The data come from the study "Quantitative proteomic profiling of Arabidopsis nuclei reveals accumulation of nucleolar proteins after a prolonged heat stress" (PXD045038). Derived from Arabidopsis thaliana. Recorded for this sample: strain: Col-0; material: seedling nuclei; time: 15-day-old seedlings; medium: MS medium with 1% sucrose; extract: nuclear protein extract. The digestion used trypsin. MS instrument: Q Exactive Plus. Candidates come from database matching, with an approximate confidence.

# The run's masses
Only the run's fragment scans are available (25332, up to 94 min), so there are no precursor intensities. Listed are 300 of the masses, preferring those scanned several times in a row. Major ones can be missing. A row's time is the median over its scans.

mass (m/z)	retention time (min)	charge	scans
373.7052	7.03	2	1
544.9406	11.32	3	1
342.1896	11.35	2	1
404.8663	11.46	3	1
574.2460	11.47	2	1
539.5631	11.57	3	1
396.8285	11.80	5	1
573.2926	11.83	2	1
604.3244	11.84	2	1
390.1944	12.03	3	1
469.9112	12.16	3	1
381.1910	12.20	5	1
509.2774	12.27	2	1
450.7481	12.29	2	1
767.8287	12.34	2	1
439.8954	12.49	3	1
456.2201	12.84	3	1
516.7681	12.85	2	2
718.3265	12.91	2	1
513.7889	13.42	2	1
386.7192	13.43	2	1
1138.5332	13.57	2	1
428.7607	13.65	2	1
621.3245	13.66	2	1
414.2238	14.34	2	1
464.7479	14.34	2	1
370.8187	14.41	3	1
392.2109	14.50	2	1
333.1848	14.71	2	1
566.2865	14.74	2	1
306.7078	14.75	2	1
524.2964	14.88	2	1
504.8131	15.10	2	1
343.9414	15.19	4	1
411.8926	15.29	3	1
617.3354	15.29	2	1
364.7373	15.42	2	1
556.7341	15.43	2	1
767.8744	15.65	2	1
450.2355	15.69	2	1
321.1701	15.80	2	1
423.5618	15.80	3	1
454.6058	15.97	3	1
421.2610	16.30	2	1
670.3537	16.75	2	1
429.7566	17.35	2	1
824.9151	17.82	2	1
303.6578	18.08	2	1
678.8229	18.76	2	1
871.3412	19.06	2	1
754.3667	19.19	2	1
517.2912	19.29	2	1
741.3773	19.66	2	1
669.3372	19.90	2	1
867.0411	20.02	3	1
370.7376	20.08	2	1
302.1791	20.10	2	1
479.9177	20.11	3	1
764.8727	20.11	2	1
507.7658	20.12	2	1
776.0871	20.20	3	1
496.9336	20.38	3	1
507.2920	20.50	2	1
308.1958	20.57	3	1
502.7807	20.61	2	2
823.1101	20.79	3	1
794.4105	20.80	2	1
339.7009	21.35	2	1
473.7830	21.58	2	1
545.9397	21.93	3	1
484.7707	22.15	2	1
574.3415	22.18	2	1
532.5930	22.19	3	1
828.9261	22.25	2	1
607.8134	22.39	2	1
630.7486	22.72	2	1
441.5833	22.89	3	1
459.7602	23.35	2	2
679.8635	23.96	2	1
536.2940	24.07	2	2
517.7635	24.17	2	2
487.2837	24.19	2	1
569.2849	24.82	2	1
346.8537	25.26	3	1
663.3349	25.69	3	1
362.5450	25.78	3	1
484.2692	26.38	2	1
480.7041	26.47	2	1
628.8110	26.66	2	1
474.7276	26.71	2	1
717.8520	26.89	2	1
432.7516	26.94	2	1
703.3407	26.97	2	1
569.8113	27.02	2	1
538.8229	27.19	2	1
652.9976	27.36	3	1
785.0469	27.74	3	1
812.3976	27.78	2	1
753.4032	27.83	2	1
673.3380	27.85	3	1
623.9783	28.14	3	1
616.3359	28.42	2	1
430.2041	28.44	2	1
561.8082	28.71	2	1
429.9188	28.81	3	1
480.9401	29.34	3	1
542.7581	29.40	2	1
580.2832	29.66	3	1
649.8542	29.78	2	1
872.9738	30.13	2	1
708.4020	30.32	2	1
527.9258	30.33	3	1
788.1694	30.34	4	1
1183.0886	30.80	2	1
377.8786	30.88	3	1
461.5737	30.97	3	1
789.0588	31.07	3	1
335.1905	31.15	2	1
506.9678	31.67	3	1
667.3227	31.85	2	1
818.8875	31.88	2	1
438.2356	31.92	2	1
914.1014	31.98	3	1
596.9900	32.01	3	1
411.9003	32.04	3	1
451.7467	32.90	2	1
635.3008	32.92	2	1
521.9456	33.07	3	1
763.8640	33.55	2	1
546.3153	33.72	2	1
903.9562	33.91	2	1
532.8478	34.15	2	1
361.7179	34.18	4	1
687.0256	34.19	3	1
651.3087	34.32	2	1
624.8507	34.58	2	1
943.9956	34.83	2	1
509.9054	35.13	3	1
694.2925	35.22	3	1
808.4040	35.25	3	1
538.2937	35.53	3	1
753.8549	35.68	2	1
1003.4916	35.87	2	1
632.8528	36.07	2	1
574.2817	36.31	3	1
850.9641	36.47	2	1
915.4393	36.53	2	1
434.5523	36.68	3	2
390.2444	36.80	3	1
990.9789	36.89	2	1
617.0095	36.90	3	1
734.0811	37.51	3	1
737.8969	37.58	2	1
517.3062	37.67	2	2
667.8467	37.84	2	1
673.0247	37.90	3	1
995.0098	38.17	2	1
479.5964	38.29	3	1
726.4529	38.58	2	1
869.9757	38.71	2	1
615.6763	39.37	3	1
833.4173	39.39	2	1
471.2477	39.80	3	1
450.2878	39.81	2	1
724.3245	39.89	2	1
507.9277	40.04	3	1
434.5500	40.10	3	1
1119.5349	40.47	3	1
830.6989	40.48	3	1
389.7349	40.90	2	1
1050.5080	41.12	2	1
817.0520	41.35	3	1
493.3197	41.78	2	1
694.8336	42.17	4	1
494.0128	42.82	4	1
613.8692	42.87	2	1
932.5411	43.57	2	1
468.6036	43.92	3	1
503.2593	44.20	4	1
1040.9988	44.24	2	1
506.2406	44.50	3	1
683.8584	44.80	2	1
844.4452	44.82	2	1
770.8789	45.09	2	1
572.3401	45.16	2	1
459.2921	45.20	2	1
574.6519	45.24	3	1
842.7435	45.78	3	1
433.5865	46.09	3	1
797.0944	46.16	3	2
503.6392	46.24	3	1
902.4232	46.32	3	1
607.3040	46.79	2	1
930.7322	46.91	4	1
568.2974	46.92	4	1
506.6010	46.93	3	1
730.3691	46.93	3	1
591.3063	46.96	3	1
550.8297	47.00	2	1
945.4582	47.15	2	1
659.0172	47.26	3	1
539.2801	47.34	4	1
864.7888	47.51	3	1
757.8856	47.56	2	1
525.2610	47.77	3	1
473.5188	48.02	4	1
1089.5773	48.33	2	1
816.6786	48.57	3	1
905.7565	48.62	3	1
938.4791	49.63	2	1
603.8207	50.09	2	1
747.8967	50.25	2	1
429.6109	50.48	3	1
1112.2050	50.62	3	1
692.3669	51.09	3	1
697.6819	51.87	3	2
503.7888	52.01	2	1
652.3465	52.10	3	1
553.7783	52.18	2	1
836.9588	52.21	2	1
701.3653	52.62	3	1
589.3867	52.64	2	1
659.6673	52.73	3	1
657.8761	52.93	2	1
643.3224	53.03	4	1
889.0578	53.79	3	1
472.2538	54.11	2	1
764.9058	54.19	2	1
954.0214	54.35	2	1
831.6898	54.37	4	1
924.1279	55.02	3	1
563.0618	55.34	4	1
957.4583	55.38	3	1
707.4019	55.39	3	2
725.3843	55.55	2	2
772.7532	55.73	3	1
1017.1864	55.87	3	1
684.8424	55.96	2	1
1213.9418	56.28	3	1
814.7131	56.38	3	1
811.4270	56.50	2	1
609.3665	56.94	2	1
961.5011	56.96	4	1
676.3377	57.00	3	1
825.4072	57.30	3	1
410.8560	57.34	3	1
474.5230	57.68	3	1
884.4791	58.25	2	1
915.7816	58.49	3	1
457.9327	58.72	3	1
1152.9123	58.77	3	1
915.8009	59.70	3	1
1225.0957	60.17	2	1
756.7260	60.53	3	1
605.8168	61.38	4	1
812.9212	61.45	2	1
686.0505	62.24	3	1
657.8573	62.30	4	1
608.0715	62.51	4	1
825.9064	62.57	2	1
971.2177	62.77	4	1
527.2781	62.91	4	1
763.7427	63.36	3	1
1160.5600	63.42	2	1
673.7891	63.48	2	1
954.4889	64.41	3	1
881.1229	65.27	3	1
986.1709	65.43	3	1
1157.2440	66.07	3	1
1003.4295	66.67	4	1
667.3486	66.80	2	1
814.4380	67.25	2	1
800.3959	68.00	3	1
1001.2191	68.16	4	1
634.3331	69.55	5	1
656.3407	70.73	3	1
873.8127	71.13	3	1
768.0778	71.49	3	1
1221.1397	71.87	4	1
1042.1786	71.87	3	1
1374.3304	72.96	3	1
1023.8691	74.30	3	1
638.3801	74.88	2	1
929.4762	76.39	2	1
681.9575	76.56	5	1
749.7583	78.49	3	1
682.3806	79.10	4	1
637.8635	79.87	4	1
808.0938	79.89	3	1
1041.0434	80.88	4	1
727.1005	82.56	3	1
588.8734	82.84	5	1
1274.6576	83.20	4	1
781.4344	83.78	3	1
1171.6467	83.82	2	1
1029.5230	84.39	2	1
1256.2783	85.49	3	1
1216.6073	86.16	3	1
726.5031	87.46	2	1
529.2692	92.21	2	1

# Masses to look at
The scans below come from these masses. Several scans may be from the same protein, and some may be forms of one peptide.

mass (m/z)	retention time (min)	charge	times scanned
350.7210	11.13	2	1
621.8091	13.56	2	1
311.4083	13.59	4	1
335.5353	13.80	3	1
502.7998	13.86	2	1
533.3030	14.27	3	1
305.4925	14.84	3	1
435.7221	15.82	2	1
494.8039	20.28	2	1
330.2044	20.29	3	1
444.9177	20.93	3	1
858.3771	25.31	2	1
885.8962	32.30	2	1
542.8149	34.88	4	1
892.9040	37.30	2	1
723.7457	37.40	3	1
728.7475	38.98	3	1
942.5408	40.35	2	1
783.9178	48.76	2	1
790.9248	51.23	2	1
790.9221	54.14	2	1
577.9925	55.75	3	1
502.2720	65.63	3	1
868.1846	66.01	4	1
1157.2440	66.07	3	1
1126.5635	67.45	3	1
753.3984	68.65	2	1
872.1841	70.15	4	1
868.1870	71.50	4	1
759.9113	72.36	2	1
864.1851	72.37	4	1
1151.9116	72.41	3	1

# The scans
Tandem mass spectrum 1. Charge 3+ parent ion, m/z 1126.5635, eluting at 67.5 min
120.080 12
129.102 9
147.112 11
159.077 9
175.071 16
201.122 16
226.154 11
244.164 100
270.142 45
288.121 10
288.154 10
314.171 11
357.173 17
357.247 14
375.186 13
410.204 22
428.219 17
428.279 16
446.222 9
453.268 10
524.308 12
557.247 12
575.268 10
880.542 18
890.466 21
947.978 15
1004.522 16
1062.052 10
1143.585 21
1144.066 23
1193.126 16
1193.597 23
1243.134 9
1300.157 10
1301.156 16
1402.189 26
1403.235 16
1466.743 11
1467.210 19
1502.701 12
Rank 1: SSLSAEGFDVVYDIN[Deamidated]GREAEEVEPILEALPK
Estimated confidence: highly likely
Runners-up: none
Labelled peaks:
120.080	Imm-F
129.102	y1-H2O
147.112	y1
159.077	internal SA
175.071	b2
201.122	internal SL
226.154	y2-H2O
244.164	y2
270.142	b3-H2O
288.154	b3
314.171	internal DVV
357.173	b4-H2O
357.247	y3
375.186	b4
428.219	b5-H2O
428.279	y4
446.222	b5
453.268	internal EPIL
524.308	internal PILEA
557.247	b6-H2O
575.268	b6
880.542	y8
890.466	y16++
947.978	y17++
1004.522	y18++
1062.052	y19++
1143.585	y20++
1193.126	y21++
1300.157	y23++
1402.189	y25++
1466.743	y26++
1467.210	b27-NH3++
1502.701	b28-NH3++

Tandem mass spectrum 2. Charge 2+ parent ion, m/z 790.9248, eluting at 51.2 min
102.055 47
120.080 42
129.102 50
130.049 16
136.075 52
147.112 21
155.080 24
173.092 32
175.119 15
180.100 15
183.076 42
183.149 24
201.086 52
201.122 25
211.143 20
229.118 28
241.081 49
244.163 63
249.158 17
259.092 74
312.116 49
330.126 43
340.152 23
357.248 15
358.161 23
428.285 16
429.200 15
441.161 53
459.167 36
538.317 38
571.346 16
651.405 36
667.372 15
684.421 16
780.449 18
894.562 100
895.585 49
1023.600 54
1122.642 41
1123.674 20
Relative to scan 1, the neutral mass is about 1796.83 Da lighter. Shared peaks include that scan's y1, y2, y3 and y4.
Rank 1: EAEEVEPILE[Methyl]ALPK
Estimated confidence: highly likely
Runners-up: none
Labelled peaks:
102.055	a1
129.102	y1-H2O
147.112	y1
173.092	a2
183.076	b2-H2O
183.149	internal PI-CO
201.086	b2
201.122	internal EV-CO
211.143	internal PI
229.118	internal EV
241.081	internal EE-H2O
244.163	y2
259.092	internal EE
312.116	b3-H2O
330.126	b3
357.248	y3
358.161	internal EEV
428.285	y4
441.161	b4-H2O
459.167	b4
538.317	internal PILE[Methyl]A
571.346	y5
651.405	internal PILE[Methyl]AL
684.421	y6
894.562	y8
1023.600	y9

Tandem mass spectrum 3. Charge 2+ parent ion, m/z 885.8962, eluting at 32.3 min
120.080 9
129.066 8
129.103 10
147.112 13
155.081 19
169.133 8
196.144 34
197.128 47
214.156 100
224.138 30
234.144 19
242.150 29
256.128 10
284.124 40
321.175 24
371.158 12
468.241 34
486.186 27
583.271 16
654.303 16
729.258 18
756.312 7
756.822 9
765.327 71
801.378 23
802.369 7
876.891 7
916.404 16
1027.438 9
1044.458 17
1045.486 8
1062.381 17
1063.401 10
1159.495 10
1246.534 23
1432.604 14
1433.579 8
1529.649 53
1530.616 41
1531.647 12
Rank 1: QLPGESDQDFADFSSK
Estimated confidence: almost certain
Runners-up: none
Labelled peaks:
120.080	Imm-F
129.103	y1-H2O
147.112	y1
155.081	internal PG
214.156	a2
224.138	b2-H2O
234.144	y2
242.150	b2
284.124	internal PGE
321.175	y3
371.158	internal PGES
468.241	y4
486.186	internal PGESD
583.271	y5
654.303	y6
756.312	y14-H2O++
756.822	y14-NH3++
765.327	y14++
801.378	y7
876.891	parent-H2O++
916.404	y8
1027.438	y9-NH3
1044.458	y9
1159.495	y10
1246.534	y11
1432.604	y13
1433.579	b13-NH3
1529.649	y14

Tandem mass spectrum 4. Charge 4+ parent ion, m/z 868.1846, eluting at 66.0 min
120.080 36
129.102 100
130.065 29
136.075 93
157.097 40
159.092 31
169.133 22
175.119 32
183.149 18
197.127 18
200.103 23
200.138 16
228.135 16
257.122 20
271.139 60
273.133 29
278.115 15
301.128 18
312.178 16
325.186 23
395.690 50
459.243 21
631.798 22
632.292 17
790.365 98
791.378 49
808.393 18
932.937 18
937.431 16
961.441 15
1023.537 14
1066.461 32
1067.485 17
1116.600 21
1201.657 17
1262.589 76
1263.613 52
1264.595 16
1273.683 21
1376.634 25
Rank 1: GVNWTSIRPVYIYGPLNYNPVEEW[Oxidation]FFHR
Estimated confidence: about even
Runners-up: none
Labelled peaks:
120.080	Imm-F
129.102	a2
136.075	Imm-Y
157.097	b2
159.092	Imm-W
169.133	internal PV-CO
175.119	y1
197.127	internal PV
200.138	internal LN-CO
228.135	internal LN
271.139	b3
273.133	internal NW-CO
278.115	internal NY
301.128	internal NW
312.178	y2
325.186	internal PLN
459.243	y3
631.798	y9++
808.393	y5
937.431	y6
1066.461	y7
1262.589	y9
1273.683	b11
1376.634	y10

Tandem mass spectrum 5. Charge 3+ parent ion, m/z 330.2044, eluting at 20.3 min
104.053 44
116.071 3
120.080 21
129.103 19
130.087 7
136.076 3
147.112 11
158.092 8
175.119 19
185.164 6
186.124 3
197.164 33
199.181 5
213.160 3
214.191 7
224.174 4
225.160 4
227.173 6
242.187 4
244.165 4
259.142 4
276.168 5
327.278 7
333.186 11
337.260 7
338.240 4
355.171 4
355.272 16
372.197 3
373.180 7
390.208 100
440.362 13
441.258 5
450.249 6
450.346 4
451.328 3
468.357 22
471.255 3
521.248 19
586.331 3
Rank 1: KILIMGGTR
Estimated confidence: almost certain
Runners-up: none
Labelled peaks:
104.053	Imm-M
158.092	y1-NH3
175.119	y1
214.191	a2
224.174	b2-H2O
225.160	b2-NH3
242.187	b2
259.142	y2-NH3
276.168	y2
327.278	a3
333.186	y3
337.260	b3-H2O
338.240	b3-NH3
355.272	b3
372.197	y4-H2O
373.180	y4-NH3
390.208	y4
440.362	a4
450.346	b4-H2O
451.328	b4-NH3
468.357	b4
521.248	y5

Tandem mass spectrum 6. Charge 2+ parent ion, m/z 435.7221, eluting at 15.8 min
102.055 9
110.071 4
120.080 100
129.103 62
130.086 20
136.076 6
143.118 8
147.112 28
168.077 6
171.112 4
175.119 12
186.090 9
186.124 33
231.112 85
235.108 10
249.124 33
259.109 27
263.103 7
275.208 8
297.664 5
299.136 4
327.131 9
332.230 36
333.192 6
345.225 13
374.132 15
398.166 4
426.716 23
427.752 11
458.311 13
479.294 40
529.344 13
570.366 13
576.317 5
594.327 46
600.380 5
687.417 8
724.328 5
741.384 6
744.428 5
Rank 1: EFDFGKK
Estimated confidence: almost certain
Runners-up: none
Labelled peaks:
102.055	a1
120.080	Imm-F
129.103	y1-H2O
130.086	y1-NH3
147.112	y1
186.124	internal GK
235.108	internal FD-CO
249.124	a2
259.109	b2-H2O
263.103	internal FD
275.208	y2
297.664	y5++
332.230	y3
333.192	internal FGK
374.132	b3-H2O
426.716	parent-H2O++
479.294	y4
576.317	y5-H2O
594.327	y5
724.328	b6
741.384	y6

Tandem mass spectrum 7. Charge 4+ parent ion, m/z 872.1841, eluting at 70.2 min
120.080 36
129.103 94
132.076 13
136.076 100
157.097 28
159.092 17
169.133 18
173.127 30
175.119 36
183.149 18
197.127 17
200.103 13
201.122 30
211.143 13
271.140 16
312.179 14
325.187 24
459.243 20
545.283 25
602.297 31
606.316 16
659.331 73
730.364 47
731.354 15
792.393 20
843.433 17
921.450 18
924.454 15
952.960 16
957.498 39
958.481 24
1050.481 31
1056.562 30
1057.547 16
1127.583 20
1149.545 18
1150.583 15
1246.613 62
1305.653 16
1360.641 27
Rank 1: GVNW[Dioxidation]TSIRPVYIYGPLNYNPVEEWFFHR
Estimated confidence: more likely than not
Runners-up: none
Labelled peaks:
120.080	Imm-F
129.103	a2
136.076	Imm-Y
157.097	b2
159.092	Imm-W
169.133	internal PV-CO
173.127	internal SI-CO
175.119	y1
183.149	internal PL-CO
197.127	internal PV
201.122	internal SI
211.143	internal PL
271.140	b3
312.179	y2
325.187	internal PLN
459.243	y3
602.297	internal PLNYN
606.316	y4
792.393	y5
921.450	y6
924.454	y14++
952.960	y15++
1050.481	y7
1149.545	y8
1246.613	y9
1305.653	b11
1360.641	y10

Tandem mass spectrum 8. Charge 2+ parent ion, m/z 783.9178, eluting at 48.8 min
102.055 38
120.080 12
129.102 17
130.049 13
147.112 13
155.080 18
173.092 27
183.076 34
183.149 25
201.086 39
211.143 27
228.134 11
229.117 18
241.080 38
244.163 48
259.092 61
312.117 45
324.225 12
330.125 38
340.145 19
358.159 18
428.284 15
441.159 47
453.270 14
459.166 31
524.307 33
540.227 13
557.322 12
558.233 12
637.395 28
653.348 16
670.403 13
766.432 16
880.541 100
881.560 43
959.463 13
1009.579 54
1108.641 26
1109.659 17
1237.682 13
Against scan 2, the neutral mass is about 14.01 Da lighter. Shared peaks include scan 2's b2, b3, b4, y1, y2 and y4. Moved by the same mass: scan 2's y5 to 557.322, y6 to 670.403, y8 to 880.541, y9 to 1009.579.
Rank 1: EAEEVEPILEALPK
Estimated confidence: almost certain
Runners-up: none
Labelled peaks:
102.055	a1
129.102	y1-H2O
147.112	y1
173.092	a2
183.076	b2-H2O
183.149	internal PI-CO
201.086	b2
211.143	internal PI
229.117	internal EV
244.163	y2
312.117	b3-H2O
324.225	internal PIL
330.125	b3
340.145	internal EEV-H2O
358.159	internal EEV
428.284	y4
441.159	b4-H2O
459.166	b4
540.227	b5-H2O
557.322	y5
558.233	b5
670.403	y6
880.541	y8
1009.579	y9
1108.641	y10
1237.682	y11

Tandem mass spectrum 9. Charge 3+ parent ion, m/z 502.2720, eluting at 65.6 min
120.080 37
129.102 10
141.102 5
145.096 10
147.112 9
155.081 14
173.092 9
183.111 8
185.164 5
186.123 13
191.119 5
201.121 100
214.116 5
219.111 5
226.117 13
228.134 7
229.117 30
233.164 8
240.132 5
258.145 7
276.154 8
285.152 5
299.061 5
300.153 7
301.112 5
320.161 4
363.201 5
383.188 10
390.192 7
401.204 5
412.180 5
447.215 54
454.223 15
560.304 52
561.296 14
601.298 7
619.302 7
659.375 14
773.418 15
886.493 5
Rank 1: DLATAFLNVLGNEK
Estimated confidence: almost certain
Runners-up: none
Labelled peaks:
120.080	Imm-F
129.102	y1-H2O
145.096	internal AT-CO
147.112	y1
155.081	internal AT-H2O
173.092	internal AT
186.123	internal NV-CO
191.119	internal AF-CO
201.121	a2
214.116	internal NV
219.111	internal AF
228.134	internal LN
229.117	b2
258.145	y2-H2O
276.154	y2
285.152	internal LGN
300.153	b3
301.112	internal GNE
320.161	internal TAF
383.188	b4-H2O
390.192	y3
401.204	b4
447.215	y4
454.223	b5-H2O
560.304	y5
601.298	b6-H2O
619.302	b6
659.375	y6
773.418	y7
886.493	y8

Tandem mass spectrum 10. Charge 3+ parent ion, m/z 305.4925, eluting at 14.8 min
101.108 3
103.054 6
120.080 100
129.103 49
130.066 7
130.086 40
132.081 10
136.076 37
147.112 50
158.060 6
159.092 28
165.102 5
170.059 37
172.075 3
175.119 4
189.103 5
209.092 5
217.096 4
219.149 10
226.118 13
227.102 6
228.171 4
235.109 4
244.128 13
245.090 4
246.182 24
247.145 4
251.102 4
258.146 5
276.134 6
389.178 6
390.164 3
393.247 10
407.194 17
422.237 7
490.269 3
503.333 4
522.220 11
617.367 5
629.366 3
Rank 1: KDYDFVK
Estimated confidence: almost certain
Runners-up: none
Labelled peaks:
101.108	a1
120.080	Imm-F
129.103	y1-H2O
130.086	y1-NH3
136.076	Imm-Y
147.112	y1
219.149	internal FV-CO
226.118	b2-H2O
227.102	b2-NH3
228.171	y2-H2O
244.128	b2
246.182	y2
247.145	internal FV
389.178	b3-H2O
390.164	b3-NH3
393.247	y3
407.194	b3
490.269	y4-H2O
522.220	b4

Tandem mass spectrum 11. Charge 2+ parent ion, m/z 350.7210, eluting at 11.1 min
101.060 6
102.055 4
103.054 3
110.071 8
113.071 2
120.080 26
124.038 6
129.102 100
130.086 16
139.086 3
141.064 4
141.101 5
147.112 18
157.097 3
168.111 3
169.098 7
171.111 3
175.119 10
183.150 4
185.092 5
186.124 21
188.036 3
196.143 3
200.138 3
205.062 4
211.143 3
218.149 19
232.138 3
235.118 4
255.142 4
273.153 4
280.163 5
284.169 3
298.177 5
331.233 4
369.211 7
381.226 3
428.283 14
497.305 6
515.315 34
Rank 1: GKSPIAK
Estimated confidence: almost certain
Runners-up: none
Labelled peaks:
129.102	y1-H2O
130.086	y1-NH3
147.112	y1
168.111	b2-H2O
169.098	b2-NH3
186.124	b2
200.138	y2-H2O
218.149	y2
255.142	b3-H2O
273.153	b3
280.163	internal SPI-H2O
298.177	internal SPI
331.233	y3
369.211	internal SPIA
428.283	y4
497.305	y5-H2O
515.315	y5

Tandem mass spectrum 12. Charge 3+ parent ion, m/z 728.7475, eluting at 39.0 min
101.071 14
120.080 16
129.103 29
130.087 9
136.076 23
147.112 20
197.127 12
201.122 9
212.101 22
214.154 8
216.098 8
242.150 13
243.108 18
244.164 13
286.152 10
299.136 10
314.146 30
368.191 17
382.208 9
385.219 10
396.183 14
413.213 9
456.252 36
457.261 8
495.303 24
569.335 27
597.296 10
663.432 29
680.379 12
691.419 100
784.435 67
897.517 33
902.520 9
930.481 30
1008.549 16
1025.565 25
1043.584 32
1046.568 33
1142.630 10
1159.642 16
Rank 1: AGRPIPVPNSGIQISQLGH[Oxidation]VK
Estimated confidence: more likely than not
Runners-up: none
Labelled peaks:
101.071	a2
129.103	y1-H2O
130.087	y1-NH3
147.112	y1
197.127	internal PV
201.122	internal IS
212.101	internal PN
214.154	internal IQ-CO
216.098	internal SQ
242.150	internal IQ
299.136	internal PNS
382.208	y3-NH3
456.252	y4
495.303	b5
569.335	y5
597.296	internal PNSGIQ
680.379	y6-NH3
691.419	b7
784.435	y7
897.517	y8
902.520	b9
1008.549	y9-NH3
1025.565	y9
1046.568	b11
1142.630	b12-NH3
1159.642	b12

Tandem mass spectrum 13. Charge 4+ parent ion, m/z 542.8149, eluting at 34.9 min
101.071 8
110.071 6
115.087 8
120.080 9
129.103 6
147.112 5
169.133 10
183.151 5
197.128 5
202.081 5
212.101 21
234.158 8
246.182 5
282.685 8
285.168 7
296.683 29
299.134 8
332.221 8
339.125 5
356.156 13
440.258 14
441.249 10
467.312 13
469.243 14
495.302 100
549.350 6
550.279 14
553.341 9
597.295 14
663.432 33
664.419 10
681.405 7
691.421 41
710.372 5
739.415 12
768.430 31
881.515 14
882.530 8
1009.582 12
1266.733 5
Rank 1: AGRPIPVPNSGIQISQLGHVK
Estimated confidence: almost certain
Runners-up: none
Labelled peaks:
101.071	a2
110.071	Imm-H
129.103	y1-H2O
147.112	y1
169.133	internal PV-CO
197.128	internal PV
202.081	internal NS
212.101	internal PN
246.182	y2
285.168	b3
296.683	b6++
299.134	internal PNS
356.156	internal PNSG
440.258	y4
467.312	a5
469.243	internal PNSGI
495.302	b5
553.341	y5
597.295	internal PNSGIQ
663.432	a7
681.405	y6
691.421	b7
739.415	y14++
768.430	y7
881.515	y8
1009.582	y9
1266.733	y12

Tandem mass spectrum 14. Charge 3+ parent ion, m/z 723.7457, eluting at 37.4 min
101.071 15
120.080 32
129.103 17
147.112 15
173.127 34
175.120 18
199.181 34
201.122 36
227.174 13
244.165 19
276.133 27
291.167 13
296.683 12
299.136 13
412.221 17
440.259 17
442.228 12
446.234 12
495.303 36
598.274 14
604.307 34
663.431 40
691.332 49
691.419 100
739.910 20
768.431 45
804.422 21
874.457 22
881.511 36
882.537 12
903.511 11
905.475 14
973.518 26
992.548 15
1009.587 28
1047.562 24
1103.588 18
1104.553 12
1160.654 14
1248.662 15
Against scan 13, the neutral mass is about 0.98 Da heavier. Recurring here: scan 13's b5, b6++, b7, y1, y4, y7, y8 and y9. Shifted by that mass, divided by the ion's charge: scan 13's y14++ to 739.910.
Rank 1: AGRPIPVPN[Deamidated]SGIQISQLGHVK
Estimated confidence: highly likely
Runners-up: none
Labelled peaks:
101.071	a2
129.103	y1-H2O
147.112	y1
173.127	internal IS-CO
201.122	internal IS
296.683	b6++
440.259	y4
495.303	b5
663.431	a7
691.419	b7
739.910	y14++
768.431	y7
881.511	y8
903.511	b9
973.518	b10-NH3
992.548	y9-NH3
1009.587	y9
1047.562	b11
1160.654	b12

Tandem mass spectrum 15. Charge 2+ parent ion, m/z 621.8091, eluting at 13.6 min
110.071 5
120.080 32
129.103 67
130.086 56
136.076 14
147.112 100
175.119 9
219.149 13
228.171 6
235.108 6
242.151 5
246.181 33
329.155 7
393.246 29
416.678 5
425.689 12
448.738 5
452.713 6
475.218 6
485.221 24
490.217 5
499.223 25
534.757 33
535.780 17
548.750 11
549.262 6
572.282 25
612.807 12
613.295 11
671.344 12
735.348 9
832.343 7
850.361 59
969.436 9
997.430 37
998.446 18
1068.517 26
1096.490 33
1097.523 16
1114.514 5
Relative to scan 10, this peptide measures about 328.15 Da heavier. The peaks in common include that scan's y1, y2 and y3. Moved by the same mass: that scan's b2 to 572.282 (b5 here), b3 to 735.348 (b6 here), b4 to 850.361 (b7 here).
Rank 1: GDRKDYDFVK
Estimated confidence: almost certain
Runners-up: none
Labelled peaks:
120.080	Imm-F
129.103	y1-H2O
130.086	y1-NH3
136.076	Imm-Y
147.112	y1
228.171	y2-H2O
246.181	y2
329.155	b3
393.246	y3
416.678	b7-H2O++
425.689	b7++
448.738	y7-H2O++
490.217	b8-H2O++
499.223	b8++
535.780	y8++
548.750	b9++
572.282	b5
612.807	parent-H2O++
613.295	parent-NH3++
671.344	y5
735.348	b6
832.343	b7-H2O
850.361	b7
969.436	a8
997.430	b8
1096.490	b9

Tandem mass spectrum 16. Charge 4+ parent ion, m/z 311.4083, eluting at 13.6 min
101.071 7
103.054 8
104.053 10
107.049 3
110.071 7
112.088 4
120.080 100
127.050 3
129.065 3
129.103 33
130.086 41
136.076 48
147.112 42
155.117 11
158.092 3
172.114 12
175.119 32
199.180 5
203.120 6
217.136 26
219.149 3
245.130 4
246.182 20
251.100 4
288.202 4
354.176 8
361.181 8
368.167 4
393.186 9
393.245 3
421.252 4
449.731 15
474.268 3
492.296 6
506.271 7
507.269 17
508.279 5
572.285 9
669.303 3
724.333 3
The same neutral mass as scan 15, at another charge and at about the same time. The peaks in common include that scan's b5, y1, y2 and y3.
Rank 1: GDRKDYDFVK
Estimated confidence: almost certain
Runners-up: none
Labelled peaks:
112.088	Imm-R-NH3
120.080	Imm-F
129.103	y1-H2O
130.086	y1-NH3
136.076	Imm-Y
147.112	y1
246.182	y2
368.167	b6++
393.245	y3
508.279	y4
572.285	b5

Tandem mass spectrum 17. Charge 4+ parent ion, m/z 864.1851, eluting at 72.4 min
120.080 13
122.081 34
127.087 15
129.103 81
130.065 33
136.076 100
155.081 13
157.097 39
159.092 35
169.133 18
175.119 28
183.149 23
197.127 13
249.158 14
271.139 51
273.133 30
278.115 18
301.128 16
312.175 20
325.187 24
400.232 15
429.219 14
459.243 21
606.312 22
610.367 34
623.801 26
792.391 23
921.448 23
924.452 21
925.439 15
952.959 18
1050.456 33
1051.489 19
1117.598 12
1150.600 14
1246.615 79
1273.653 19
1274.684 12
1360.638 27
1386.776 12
Rank 1: GVNWTSIRPVYIYGPLNYNPVEEWFFHR
Estimated confidence: almost certain
Runners-up: none
Labelled peaks:
120.080	Imm-F
127.087	internal GP-CO
129.103	a2
136.076	Imm-Y
155.081	internal GP
157.097	b2
159.092	Imm-W
169.133	internal PV-CO
175.119	y1
197.127	internal PV
271.139	b3
273.133	internal NW-CO
278.115	internal NY
301.128	internal NW
312.175	y2
325.187	internal PLN
459.243	y3
606.312	y4
623.801	y9++
792.391	y5
921.448	y6
924.452	y14++
952.959	y15++
1246.615	y9
1273.653	b11
1360.638	y10
1386.776	b12

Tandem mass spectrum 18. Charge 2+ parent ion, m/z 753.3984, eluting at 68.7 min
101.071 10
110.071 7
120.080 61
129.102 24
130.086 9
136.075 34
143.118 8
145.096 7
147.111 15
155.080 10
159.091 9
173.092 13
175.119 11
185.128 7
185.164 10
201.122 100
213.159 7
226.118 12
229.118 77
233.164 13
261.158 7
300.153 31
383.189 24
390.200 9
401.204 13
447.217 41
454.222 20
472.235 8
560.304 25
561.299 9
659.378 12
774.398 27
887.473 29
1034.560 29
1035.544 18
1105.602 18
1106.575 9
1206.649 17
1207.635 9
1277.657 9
Against scan 9, the neutral mass is about 0.99 Da heavier. Shared peaks include scan 9's b2, b3, b4, y1, y3, y4, y5 and y6. Shifted by that mass: scan 9's y7 to 774.398, y8 to 887.473.
Rank 1: DLATAFLN[Deamidated]VLGNEK
Estimated confidence: almost certain
Runners-up: none
Labelled peaks:
120.080	Imm-F
129.102	y1-H2O
130.086	y1-NH3
145.096	internal AT-CO
147.111	y1
155.080	internal AT-H2O
173.092	internal AT
185.128	internal LA
185.164	internal VL-CO
201.122	a2
213.159	internal VL
229.118	b2
233.164	internal FL-CO
261.158	internal FL
300.153	b3
383.189	b4-H2O
390.200	y3
401.204	b4
447.217	y4
454.222	b5-H2O
472.235	b5
560.304	y5
659.378	y6
774.398	y7
887.473	y8
1034.560	y9
1105.602	y10
1206.649	y11
1277.657	y12

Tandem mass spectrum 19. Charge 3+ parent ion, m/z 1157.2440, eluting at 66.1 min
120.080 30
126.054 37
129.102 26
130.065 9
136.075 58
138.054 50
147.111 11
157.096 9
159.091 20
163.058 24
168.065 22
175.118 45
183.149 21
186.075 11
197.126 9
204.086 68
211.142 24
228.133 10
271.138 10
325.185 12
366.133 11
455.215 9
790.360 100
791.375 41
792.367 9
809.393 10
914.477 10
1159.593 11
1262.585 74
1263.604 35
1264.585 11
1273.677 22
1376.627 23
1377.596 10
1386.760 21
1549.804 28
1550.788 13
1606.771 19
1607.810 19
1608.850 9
Rank 1: GVNWTSIRPVYIYGPLNYNPVEEW[Oxidation]FFHR
Estimated confidence: less likely
Runners-up: GVNWTSIRPVYIYGPLNYNPVEEWFFH[Oxidation]R - less likely
Too few site-determining ions to place the modification firmly.
Labelled peaks (first sequence):
120.080	Imm-F
129.102	a2
136.075	Imm-Y
157.096	b2
159.091	Imm-W
175.118	y1
183.149	internal PL-CO
197.126	internal PV
211.142	internal PL
228.133	internal LN
271.138	b3
325.185	internal PLN
914.477	b8
1262.585	y9
1376.627	y10
1549.804	b13

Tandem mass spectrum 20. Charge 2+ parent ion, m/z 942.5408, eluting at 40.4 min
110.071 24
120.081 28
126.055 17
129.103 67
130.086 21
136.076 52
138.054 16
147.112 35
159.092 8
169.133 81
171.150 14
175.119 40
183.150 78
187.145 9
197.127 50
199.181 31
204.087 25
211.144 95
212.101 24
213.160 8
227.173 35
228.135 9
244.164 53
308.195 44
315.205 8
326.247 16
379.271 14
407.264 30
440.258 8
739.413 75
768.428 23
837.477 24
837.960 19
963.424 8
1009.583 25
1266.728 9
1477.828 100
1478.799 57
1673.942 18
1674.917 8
Relative to scan 13, this peptide measures about 284.16 Da lighter. Recurring here: scan 13's y1, y4, y7, y9, y12 and y14++. Moved by the same mass: scan 13's b5 to 211.144 (b2 here), b7 to 407.264 (b4 here).
Rank 1: PIPVPNSGIQISQLGHVK
Estimated confidence: highly likely
Runners-up: none
Labelled peaks:
110.071	Imm-H
129.103	y1-H2O
130.086	y1-NH3
147.112	y1
169.133	internal PV-CO
183.150	a2
197.127	internal PV
211.144	b2
212.101	internal PN
308.195	b3
379.271	a4
407.264	b4
440.258	y4
739.413	y14++
768.428	y7
837.477	y16++
1009.583	y9
1266.728	y12
1477.828	y14
1673.942	y16

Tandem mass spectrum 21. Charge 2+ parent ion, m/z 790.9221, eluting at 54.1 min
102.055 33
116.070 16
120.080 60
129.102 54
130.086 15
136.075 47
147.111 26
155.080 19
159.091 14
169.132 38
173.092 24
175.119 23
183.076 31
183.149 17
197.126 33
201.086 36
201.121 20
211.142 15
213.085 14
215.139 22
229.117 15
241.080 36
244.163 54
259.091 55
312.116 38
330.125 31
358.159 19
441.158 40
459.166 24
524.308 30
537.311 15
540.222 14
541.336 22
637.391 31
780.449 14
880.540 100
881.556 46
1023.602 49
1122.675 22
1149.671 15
The same precursor as scan 2, but 3 min later. A modification may sit on another residue here, which would move the fragments between the two sites. The peaks in common include that scan's b2, b3, b4, y1, y2 and y9.
Rank 1: EAEEVE[Methyl]PILEALPK
Estimated confidence: highly likely
Runners-up: none
Labelled peaks:
102.055	a1
129.102	y1-H2O
130.086	y1-NH3
147.111	y1
173.092	a2
183.076	b2-H2O
183.149	internal PI-CO
201.086	b2
201.121	internal EV-CO
211.142	internal PI
229.117	internal EV
241.080	internal EE-H2O
244.163	y2
259.091	internal EE
312.116	b3-H2O
330.125	b3
358.159	internal EEV
441.158	b4-H2O
459.166	b4
540.222	b5-H2O
880.540	y8
1023.602	y9
1122.675	y10

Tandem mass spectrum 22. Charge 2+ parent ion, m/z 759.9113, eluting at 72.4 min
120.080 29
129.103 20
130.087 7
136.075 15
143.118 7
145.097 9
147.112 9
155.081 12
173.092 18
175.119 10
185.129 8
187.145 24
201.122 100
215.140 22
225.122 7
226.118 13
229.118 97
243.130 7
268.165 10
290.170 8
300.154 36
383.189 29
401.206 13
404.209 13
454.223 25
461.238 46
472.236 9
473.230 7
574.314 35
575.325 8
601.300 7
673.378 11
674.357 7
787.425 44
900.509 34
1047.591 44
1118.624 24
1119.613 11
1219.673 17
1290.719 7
Against scan 9, this peptide measures about 14.01 Da heavier. Recurring here: that scan's b2, b3, b4 and y1. Shifted by that mass: that scan's y2 to 290.170, y3 to 404.209, y4 to 461.238, y5 to 574.314, y6 to 673.378.
Rank 1: DLATAFLNVLGNE[Methyl]K
Estimated confidence: highly likely
Runners-up: none
Labelled peaks:
120.080	Imm-F
129.103	y1-H2O
130.087	y1-NH3
145.097	internal AT-CO
147.112	y1
155.081	internal AT-H2O
173.092	internal AT
185.129	internal LA
201.122	a2
229.118	b2
290.170	y2
300.154	b3
383.189	b4-H2O
401.206	b4
404.209	y3
454.223	b5-H2O
461.238	y4
472.236	b5
574.314	y5
601.300	b6-H2O
673.378	y6
787.425	y7
900.509	y8
1047.591	y9
1118.624	y10
1219.673	y11
1290.719	y12

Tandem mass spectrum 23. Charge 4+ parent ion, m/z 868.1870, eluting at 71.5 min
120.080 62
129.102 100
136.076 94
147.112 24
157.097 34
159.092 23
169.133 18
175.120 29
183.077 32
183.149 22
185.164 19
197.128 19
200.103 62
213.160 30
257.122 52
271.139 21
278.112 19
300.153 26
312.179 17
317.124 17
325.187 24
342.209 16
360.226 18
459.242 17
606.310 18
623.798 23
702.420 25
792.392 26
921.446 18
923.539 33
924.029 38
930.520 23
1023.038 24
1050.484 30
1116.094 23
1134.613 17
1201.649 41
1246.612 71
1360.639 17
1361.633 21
Rank 1: GVNW[Oxidation]TSIRPVYIYGPLNYNPVEEWFFHR
Estimated confidence: less likely
Runners-up: none
Labelled peaks:
120.080	Imm-F
129.102	a2
136.076	Imm-Y
157.097	b2
159.092	Imm-W
169.133	internal PV-CO
175.120	y1
197.128	internal PV
271.139	b3
278.112	internal NY
312.179	y2
317.124	internal NW[Oxidation]
325.187	internal PLN
459.242	y3
606.310	y4
623.798	y9++
792.392	y5
921.446	y6
1050.484	y7
1246.612	y9
1360.639	y10
1361.633	y10 isotope

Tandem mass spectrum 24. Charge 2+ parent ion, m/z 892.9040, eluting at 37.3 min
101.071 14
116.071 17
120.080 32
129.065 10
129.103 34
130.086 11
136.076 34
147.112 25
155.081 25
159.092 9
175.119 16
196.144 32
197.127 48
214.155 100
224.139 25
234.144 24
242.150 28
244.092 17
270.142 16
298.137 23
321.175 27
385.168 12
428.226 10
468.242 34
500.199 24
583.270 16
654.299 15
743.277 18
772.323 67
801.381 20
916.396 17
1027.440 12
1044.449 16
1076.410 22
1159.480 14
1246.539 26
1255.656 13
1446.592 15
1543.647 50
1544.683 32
Against scan 3, this peptide measures about 14.02 Da heavier. Shared peaks include scan 3's y4, y5, y6, y7, y8, y9, y10 and y11. Shifted by that mass, divided by the ion's charge: scan 3's y13 to 1446.592, y14 to 1543.647, y14++ to 772.323.
Rank 1: QLPGE[Methyl]SDQDFADFSSK
Estimated confidence: highly likely
Runners-up: none
Labelled peaks:
101.071	a1
120.080	Imm-F
129.103	y1-H2O
130.086	y1-NH3
147.112	y1
155.081	internal PG
214.155	a2
224.139	b2-H2O
234.144	y2
242.150	b2
244.092	internal DQ
298.137	internal PGE[Methyl]
321.175	y3
385.168	internal PGE[Methyl]S
468.242	y4
500.199	internal PGE[Methyl]SD
583.270	y5
654.299	y6
772.323	y14++
801.381	y7
916.396	y8
1027.440	y9-NH3
1044.449	y9
1159.480	y10
1246.539	y11
1446.592	y13
1543.647	y14

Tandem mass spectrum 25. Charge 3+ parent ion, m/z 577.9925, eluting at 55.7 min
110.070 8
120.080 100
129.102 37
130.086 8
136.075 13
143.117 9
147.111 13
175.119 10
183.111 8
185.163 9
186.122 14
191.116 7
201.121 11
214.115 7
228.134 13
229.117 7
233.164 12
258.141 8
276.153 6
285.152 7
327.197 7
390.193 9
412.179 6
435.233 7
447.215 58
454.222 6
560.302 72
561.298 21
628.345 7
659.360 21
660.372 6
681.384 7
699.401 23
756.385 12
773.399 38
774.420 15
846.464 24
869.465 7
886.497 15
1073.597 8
Relative to scan 9, this peptide measures about 227.16 Da heavier. The peaks in common include scan 9's y1, y2, y3, y4, y5, y6 and y8. Shifted by that mass: scan 9's b6 to 846.464 (b8 here).
Rank 1: VKDLATAFLNVLGNEK
Estimated confidence: almost certain
Runners-up: none
Labelled peaks:
120.080	Imm-F
129.102	y1-H2O
130.086	y1-NH3
147.111	y1
186.122	internal NV-CO
201.121	internal DL-CO
214.115	internal NV
228.134	internal LN
229.117	internal DL
258.141	y2-H2O
276.153	y2
285.152	internal LGN
390.193	y3
435.233	y8-NH3++
447.215	y4
560.302	y5
659.360	y6
681.384	b7-H2O
699.401	b7
756.385	y7-NH3
773.399	y7
846.464	b8
869.465	y8-NH3
886.497	y8
1073.597	b10

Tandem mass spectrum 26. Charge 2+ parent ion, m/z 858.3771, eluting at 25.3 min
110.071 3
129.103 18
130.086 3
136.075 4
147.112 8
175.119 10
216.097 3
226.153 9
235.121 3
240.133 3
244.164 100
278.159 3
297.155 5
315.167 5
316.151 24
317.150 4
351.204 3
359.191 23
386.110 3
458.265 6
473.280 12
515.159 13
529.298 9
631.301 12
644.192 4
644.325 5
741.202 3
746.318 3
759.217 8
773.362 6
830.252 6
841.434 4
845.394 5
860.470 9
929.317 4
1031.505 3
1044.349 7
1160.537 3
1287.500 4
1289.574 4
Rank 1: SDILPHC[Trioxidation]EEDAVDPK
Estimated confidence: highly likely
Runners-up: none
Labelled peaks:
110.071	Imm-H
129.103	y1-H2O
130.086	y1-NH3
147.112	y1
226.153	y2-H2O
244.164	y2
316.151	b3
359.191	y3
386.110	internal PHC[Trioxidation]
458.265	y4
529.298	y5
644.192	internal PHC[Trioxidation]EE
644.325	y6
759.217	internal PHC[Trioxidation]EED
773.362	y7
1287.500	y11

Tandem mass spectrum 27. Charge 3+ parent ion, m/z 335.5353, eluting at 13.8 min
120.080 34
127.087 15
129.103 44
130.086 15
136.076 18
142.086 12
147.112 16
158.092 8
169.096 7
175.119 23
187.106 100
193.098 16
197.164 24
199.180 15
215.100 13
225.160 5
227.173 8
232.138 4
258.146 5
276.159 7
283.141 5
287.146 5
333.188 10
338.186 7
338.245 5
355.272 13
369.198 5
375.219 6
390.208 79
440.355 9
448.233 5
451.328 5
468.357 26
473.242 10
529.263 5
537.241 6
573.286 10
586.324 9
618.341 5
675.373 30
Against scan 5, the neutral mass is about 15.99 Da heavier. Shared peaks include that scan's b3, b4, y1, y3 and y4. Shifted by that mass: that scan's y5 to 537.241.
Rank 1: KILIM[Oxidation]GGTR
Estimated confidence: almost certain
Runners-up: none
Labelled peaks:
158.092	y1-NH3
175.119	y1
225.160	b2-NH3
333.188	y3
338.245	b3-NH3
355.272	b3
390.208	y4
451.328	b4-NH3
468.357	b4
537.241	y5

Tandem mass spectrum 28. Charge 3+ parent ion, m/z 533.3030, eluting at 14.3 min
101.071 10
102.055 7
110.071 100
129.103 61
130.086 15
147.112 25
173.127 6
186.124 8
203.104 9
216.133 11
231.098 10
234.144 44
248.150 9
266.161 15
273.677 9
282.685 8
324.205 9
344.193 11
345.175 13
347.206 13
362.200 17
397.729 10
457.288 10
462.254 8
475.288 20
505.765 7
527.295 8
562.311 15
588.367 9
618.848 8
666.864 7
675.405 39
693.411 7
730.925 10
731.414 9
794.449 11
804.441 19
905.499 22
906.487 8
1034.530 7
Rank 1: HKGKLETESLLQSK
Estimated confidence: almost certain
Runners-up: none
Labelled peaks:
101.071	Imm-Q
102.055	Imm-E
110.071	Imm-H
129.103	y1-H2O
130.086	y1-NH3
147.112	y1
186.124	internal KG
203.104	internal ET-CO
216.133	y2-H2O
231.098	internal ET
234.144	y2
248.150	b2-H2O
266.161	b2
273.677	b5-H2O++
282.685	b5++
344.193	y3-H2O
345.175	y3-NH3
347.206	b6++
362.200	y3
397.729	b7++
462.254	b8++
475.288	y4
505.765	b9++
527.295	parent-H2O+++
562.311	b10++
588.367	y5
618.848	b11++
666.864	y12++
675.405	y6
693.411	b6
730.925	y13++
794.449	b7
804.441	y7
905.499	y8
1034.530	y9

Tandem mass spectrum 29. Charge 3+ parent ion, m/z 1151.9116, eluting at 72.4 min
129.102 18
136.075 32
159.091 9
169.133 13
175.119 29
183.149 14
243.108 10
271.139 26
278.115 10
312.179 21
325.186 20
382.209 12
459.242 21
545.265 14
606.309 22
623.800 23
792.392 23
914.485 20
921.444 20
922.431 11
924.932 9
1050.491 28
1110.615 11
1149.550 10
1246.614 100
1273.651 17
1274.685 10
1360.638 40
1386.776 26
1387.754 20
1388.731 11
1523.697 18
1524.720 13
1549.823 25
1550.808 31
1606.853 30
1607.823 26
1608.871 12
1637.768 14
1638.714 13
The same neutral mass as scan 17, at another charge and at about the same time. Shared peaks include that scan's y2, y3, y4, y5, y6, y9, y9++ and y10.
Rank 1: GVNWTSIRPVYIYGPLNYNPVEEWFFHR
Estimated confidence: almost certain
Runners-up: none
Labelled peaks:
129.102	a2
136.075	Imm-Y
159.091	Imm-W
175.119	y1
271.139	b3
278.115	internal NY
312.179	y2
325.186	internal PLN
382.209	internal GPLN
459.242	y3
606.309	y4
623.800	y9++
792.392	y5
914.485	b8
921.444	y6
1050.491	y7
1110.615	b10
1149.550	y8
1246.614	y9
1273.651	b11
1360.638	y10
1386.776	b12
1523.697	y11
1549.823	b13
1606.853	b14
1637.768	y12

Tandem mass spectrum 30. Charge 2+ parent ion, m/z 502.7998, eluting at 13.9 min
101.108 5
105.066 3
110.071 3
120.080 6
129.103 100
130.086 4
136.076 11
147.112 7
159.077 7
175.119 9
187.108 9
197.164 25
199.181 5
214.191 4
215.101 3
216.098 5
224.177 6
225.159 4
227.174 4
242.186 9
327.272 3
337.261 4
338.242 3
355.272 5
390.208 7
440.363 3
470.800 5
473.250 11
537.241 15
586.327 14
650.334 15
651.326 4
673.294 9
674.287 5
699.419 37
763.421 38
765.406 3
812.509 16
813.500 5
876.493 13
Same neutral mass as scan 27, at another charge and at about the same time. Recurring here: that scan's b3, y1, y4 and y5.
Rank 1: KILIM[Oxidation]GGTR
Estimated confidence: almost certain
Runners-up: none
Labelled peaks:
101.108	a1
175.119	y1
214.191	a2
216.098	internal GGT
224.177	b2-H2O
225.159	b2-NH3
242.186	b2
327.272	a3
337.261	b3-H2O
338.242	b3-NH3
355.272	b3
390.208	y4
470.800	parent-CH4SO++
473.250	y5-CH4SO
537.241	y5
586.327	y6-CH4SO
650.334	y6
699.419	y7-CH4SO
763.421	y7
876.493	y8

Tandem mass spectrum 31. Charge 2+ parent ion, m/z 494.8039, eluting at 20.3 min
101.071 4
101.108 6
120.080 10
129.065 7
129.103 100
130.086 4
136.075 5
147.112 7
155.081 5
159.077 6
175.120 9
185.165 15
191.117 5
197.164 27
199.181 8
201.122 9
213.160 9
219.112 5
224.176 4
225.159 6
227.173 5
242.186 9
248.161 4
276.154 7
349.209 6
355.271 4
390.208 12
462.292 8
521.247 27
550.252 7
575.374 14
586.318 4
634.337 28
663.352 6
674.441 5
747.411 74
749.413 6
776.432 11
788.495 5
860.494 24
Same neutral mass as scan 5, in a different charge state and at about the same time. Shared peaks include scan 5's b2, b3, y1, y4 and y5.
Rank 1: KILIMGGTR
Estimated confidence: almost certain
Runners-up: none
Labelled peaks:
101.108	a1
175.120	y1
224.176	b2-H2O
225.159	b2-NH3
242.186	b2
355.271	b3
390.208	y4
521.247	y5
634.337	y6
747.411	y7
860.494	y8

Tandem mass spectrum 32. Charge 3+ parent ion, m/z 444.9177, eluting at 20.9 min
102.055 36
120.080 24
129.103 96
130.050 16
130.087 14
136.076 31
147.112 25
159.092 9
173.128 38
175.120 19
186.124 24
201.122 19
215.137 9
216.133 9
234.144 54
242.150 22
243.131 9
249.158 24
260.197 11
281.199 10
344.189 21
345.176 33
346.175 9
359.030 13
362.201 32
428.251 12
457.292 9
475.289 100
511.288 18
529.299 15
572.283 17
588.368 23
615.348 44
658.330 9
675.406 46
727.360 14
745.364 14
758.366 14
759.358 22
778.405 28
Against scan 28, this peptide measures about 265.16 Da lighter. Shared peaks include scan 28's y1, y2, y3, y4, y5 and y6. Shifted by that mass: scan 28's b6 to 428.251 (b4 here), b7 to 529.299 (b5 here).
Rank 1: GKLETESLLQSK
Estimated confidence: almost certain
Runners-up: none
Labelled peaks:
102.055	Imm-E
129.103	y1-H2O
130.087	y1-NH3
147.112	y1
173.128	internal SL-CO
186.124	b2
201.122	internal SL
216.133	y2-H2O
234.144	y2
242.150	internal LQ
281.199	b3-H2O
344.189	y3-H2O
345.176	y3-NH3
362.201	y3
428.251	b4
475.289	y4
511.288	b5-H2O
529.299	b5
588.368	y5
658.330	b6
675.406	y6
727.360	b7-H2O
745.364	b7

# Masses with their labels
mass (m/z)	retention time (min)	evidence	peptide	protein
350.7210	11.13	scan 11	GKSPIAK	CSP41B
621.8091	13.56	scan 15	GDRKDYDFVK	CSP41B
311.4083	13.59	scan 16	GDRKDYDFVK	CSP41B
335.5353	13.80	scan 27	KILIM[Oxidation]GGTR	CSP41B
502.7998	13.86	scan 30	KILIM[Oxidation]GGTR	CSP41B
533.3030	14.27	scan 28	HKGKLETESLLQSK	CSP41B
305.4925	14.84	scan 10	KDYDFVK	CSP41B
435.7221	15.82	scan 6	EFDFGKK	CSP41B
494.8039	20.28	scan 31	KILIMGGTR	CSP41B
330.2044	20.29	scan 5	KILIMGGTR	CSP41B
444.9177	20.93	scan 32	GKLETESLLQSK	CSP41B
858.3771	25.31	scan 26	SDILPHC[Trioxidation]EEDAVDPK	CSP41B
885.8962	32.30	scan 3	QLPGESDQDFADFSSK	CSP41B
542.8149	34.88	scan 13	AGRPIPVPNSGIQISQLGHVK	CSP41B
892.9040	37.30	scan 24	QLPGE[Methyl]SDQDFADFSSK	CSP41B
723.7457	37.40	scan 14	AGRPIPVPN[Deamidated]SGIQISQLGHVK	CSP41B
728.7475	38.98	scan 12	AGRPIPVPNSGIQISQLGH[Oxidation]VK (uncertain)	CSP41B, if the peptide is right
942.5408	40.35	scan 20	PIPVPNSGIQISQLGHVK	CSP41B
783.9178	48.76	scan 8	EAEEVEPILEALPK	CSP41B
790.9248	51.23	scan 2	EAEEVEPILE[Methyl]ALPK	CSP41B
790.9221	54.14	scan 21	EAEEVE[Methyl]PILEALPK	CSP41B
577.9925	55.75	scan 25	VKDLATAFLNVLGNEK	CSP41B
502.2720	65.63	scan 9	DLATAFLNVLGNEK	CSP41B
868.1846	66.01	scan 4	GVNWTSIRPVYIYGPLNYNPVEEW[Oxidation]FFHR (only a guess)	CSP41B, if the peptide is right
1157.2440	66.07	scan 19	GVNWTSIRPVYIYGPLNYNPVEEW[Oxidation]FFHR (only a guess)	CSP41B, if the peptide is right
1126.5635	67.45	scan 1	SSLSAEGFDVVYDIN[Deamidated]GREAEEVEPILEALPK	CSP41B
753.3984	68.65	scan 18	DLATAFLN[Deamidated]VLGNEK	CSP41B
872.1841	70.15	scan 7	GVNW[Dioxidation]TSIRPVYIYGPLNYNPVEEWFFHR (uncertain)	CSP41B, if the peptide is right
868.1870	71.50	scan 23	GVNW[Oxidation]TSIRPVYIYGPLNYNPVEEWFFHR (only a guess)	CSP41B, if the peptide is right
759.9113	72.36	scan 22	DLATAFLNVLGNE[Methyl]K	CSP41B
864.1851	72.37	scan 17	GVNWTSIRPVYIYGPLNYNPVEEWFFHR	CSP41B
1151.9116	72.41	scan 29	GVNWTSIRPVYIYGPLNYNPVEEWFFHR	CSP41B

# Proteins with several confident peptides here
- Scans 1, 2, 3, 5, 6, 8, 9, 10, 11, 13, 14, 15, 16, 17, 18, 20, 21, 22, 24, 25, 26, 27, 28, 29, 30, 31 and 32: 16 peptides of Chloroplast stem-loop binding protein of 41 kDa b, chloroplastic (CSP41B, Q9SA52). These scans cover residues 55-63, 86-108, 114-154, 170-184, 187-228, 231-265 and 306-312 of its 378 residues. Scans 4, 7, 12, 19 and 23 may belong here too.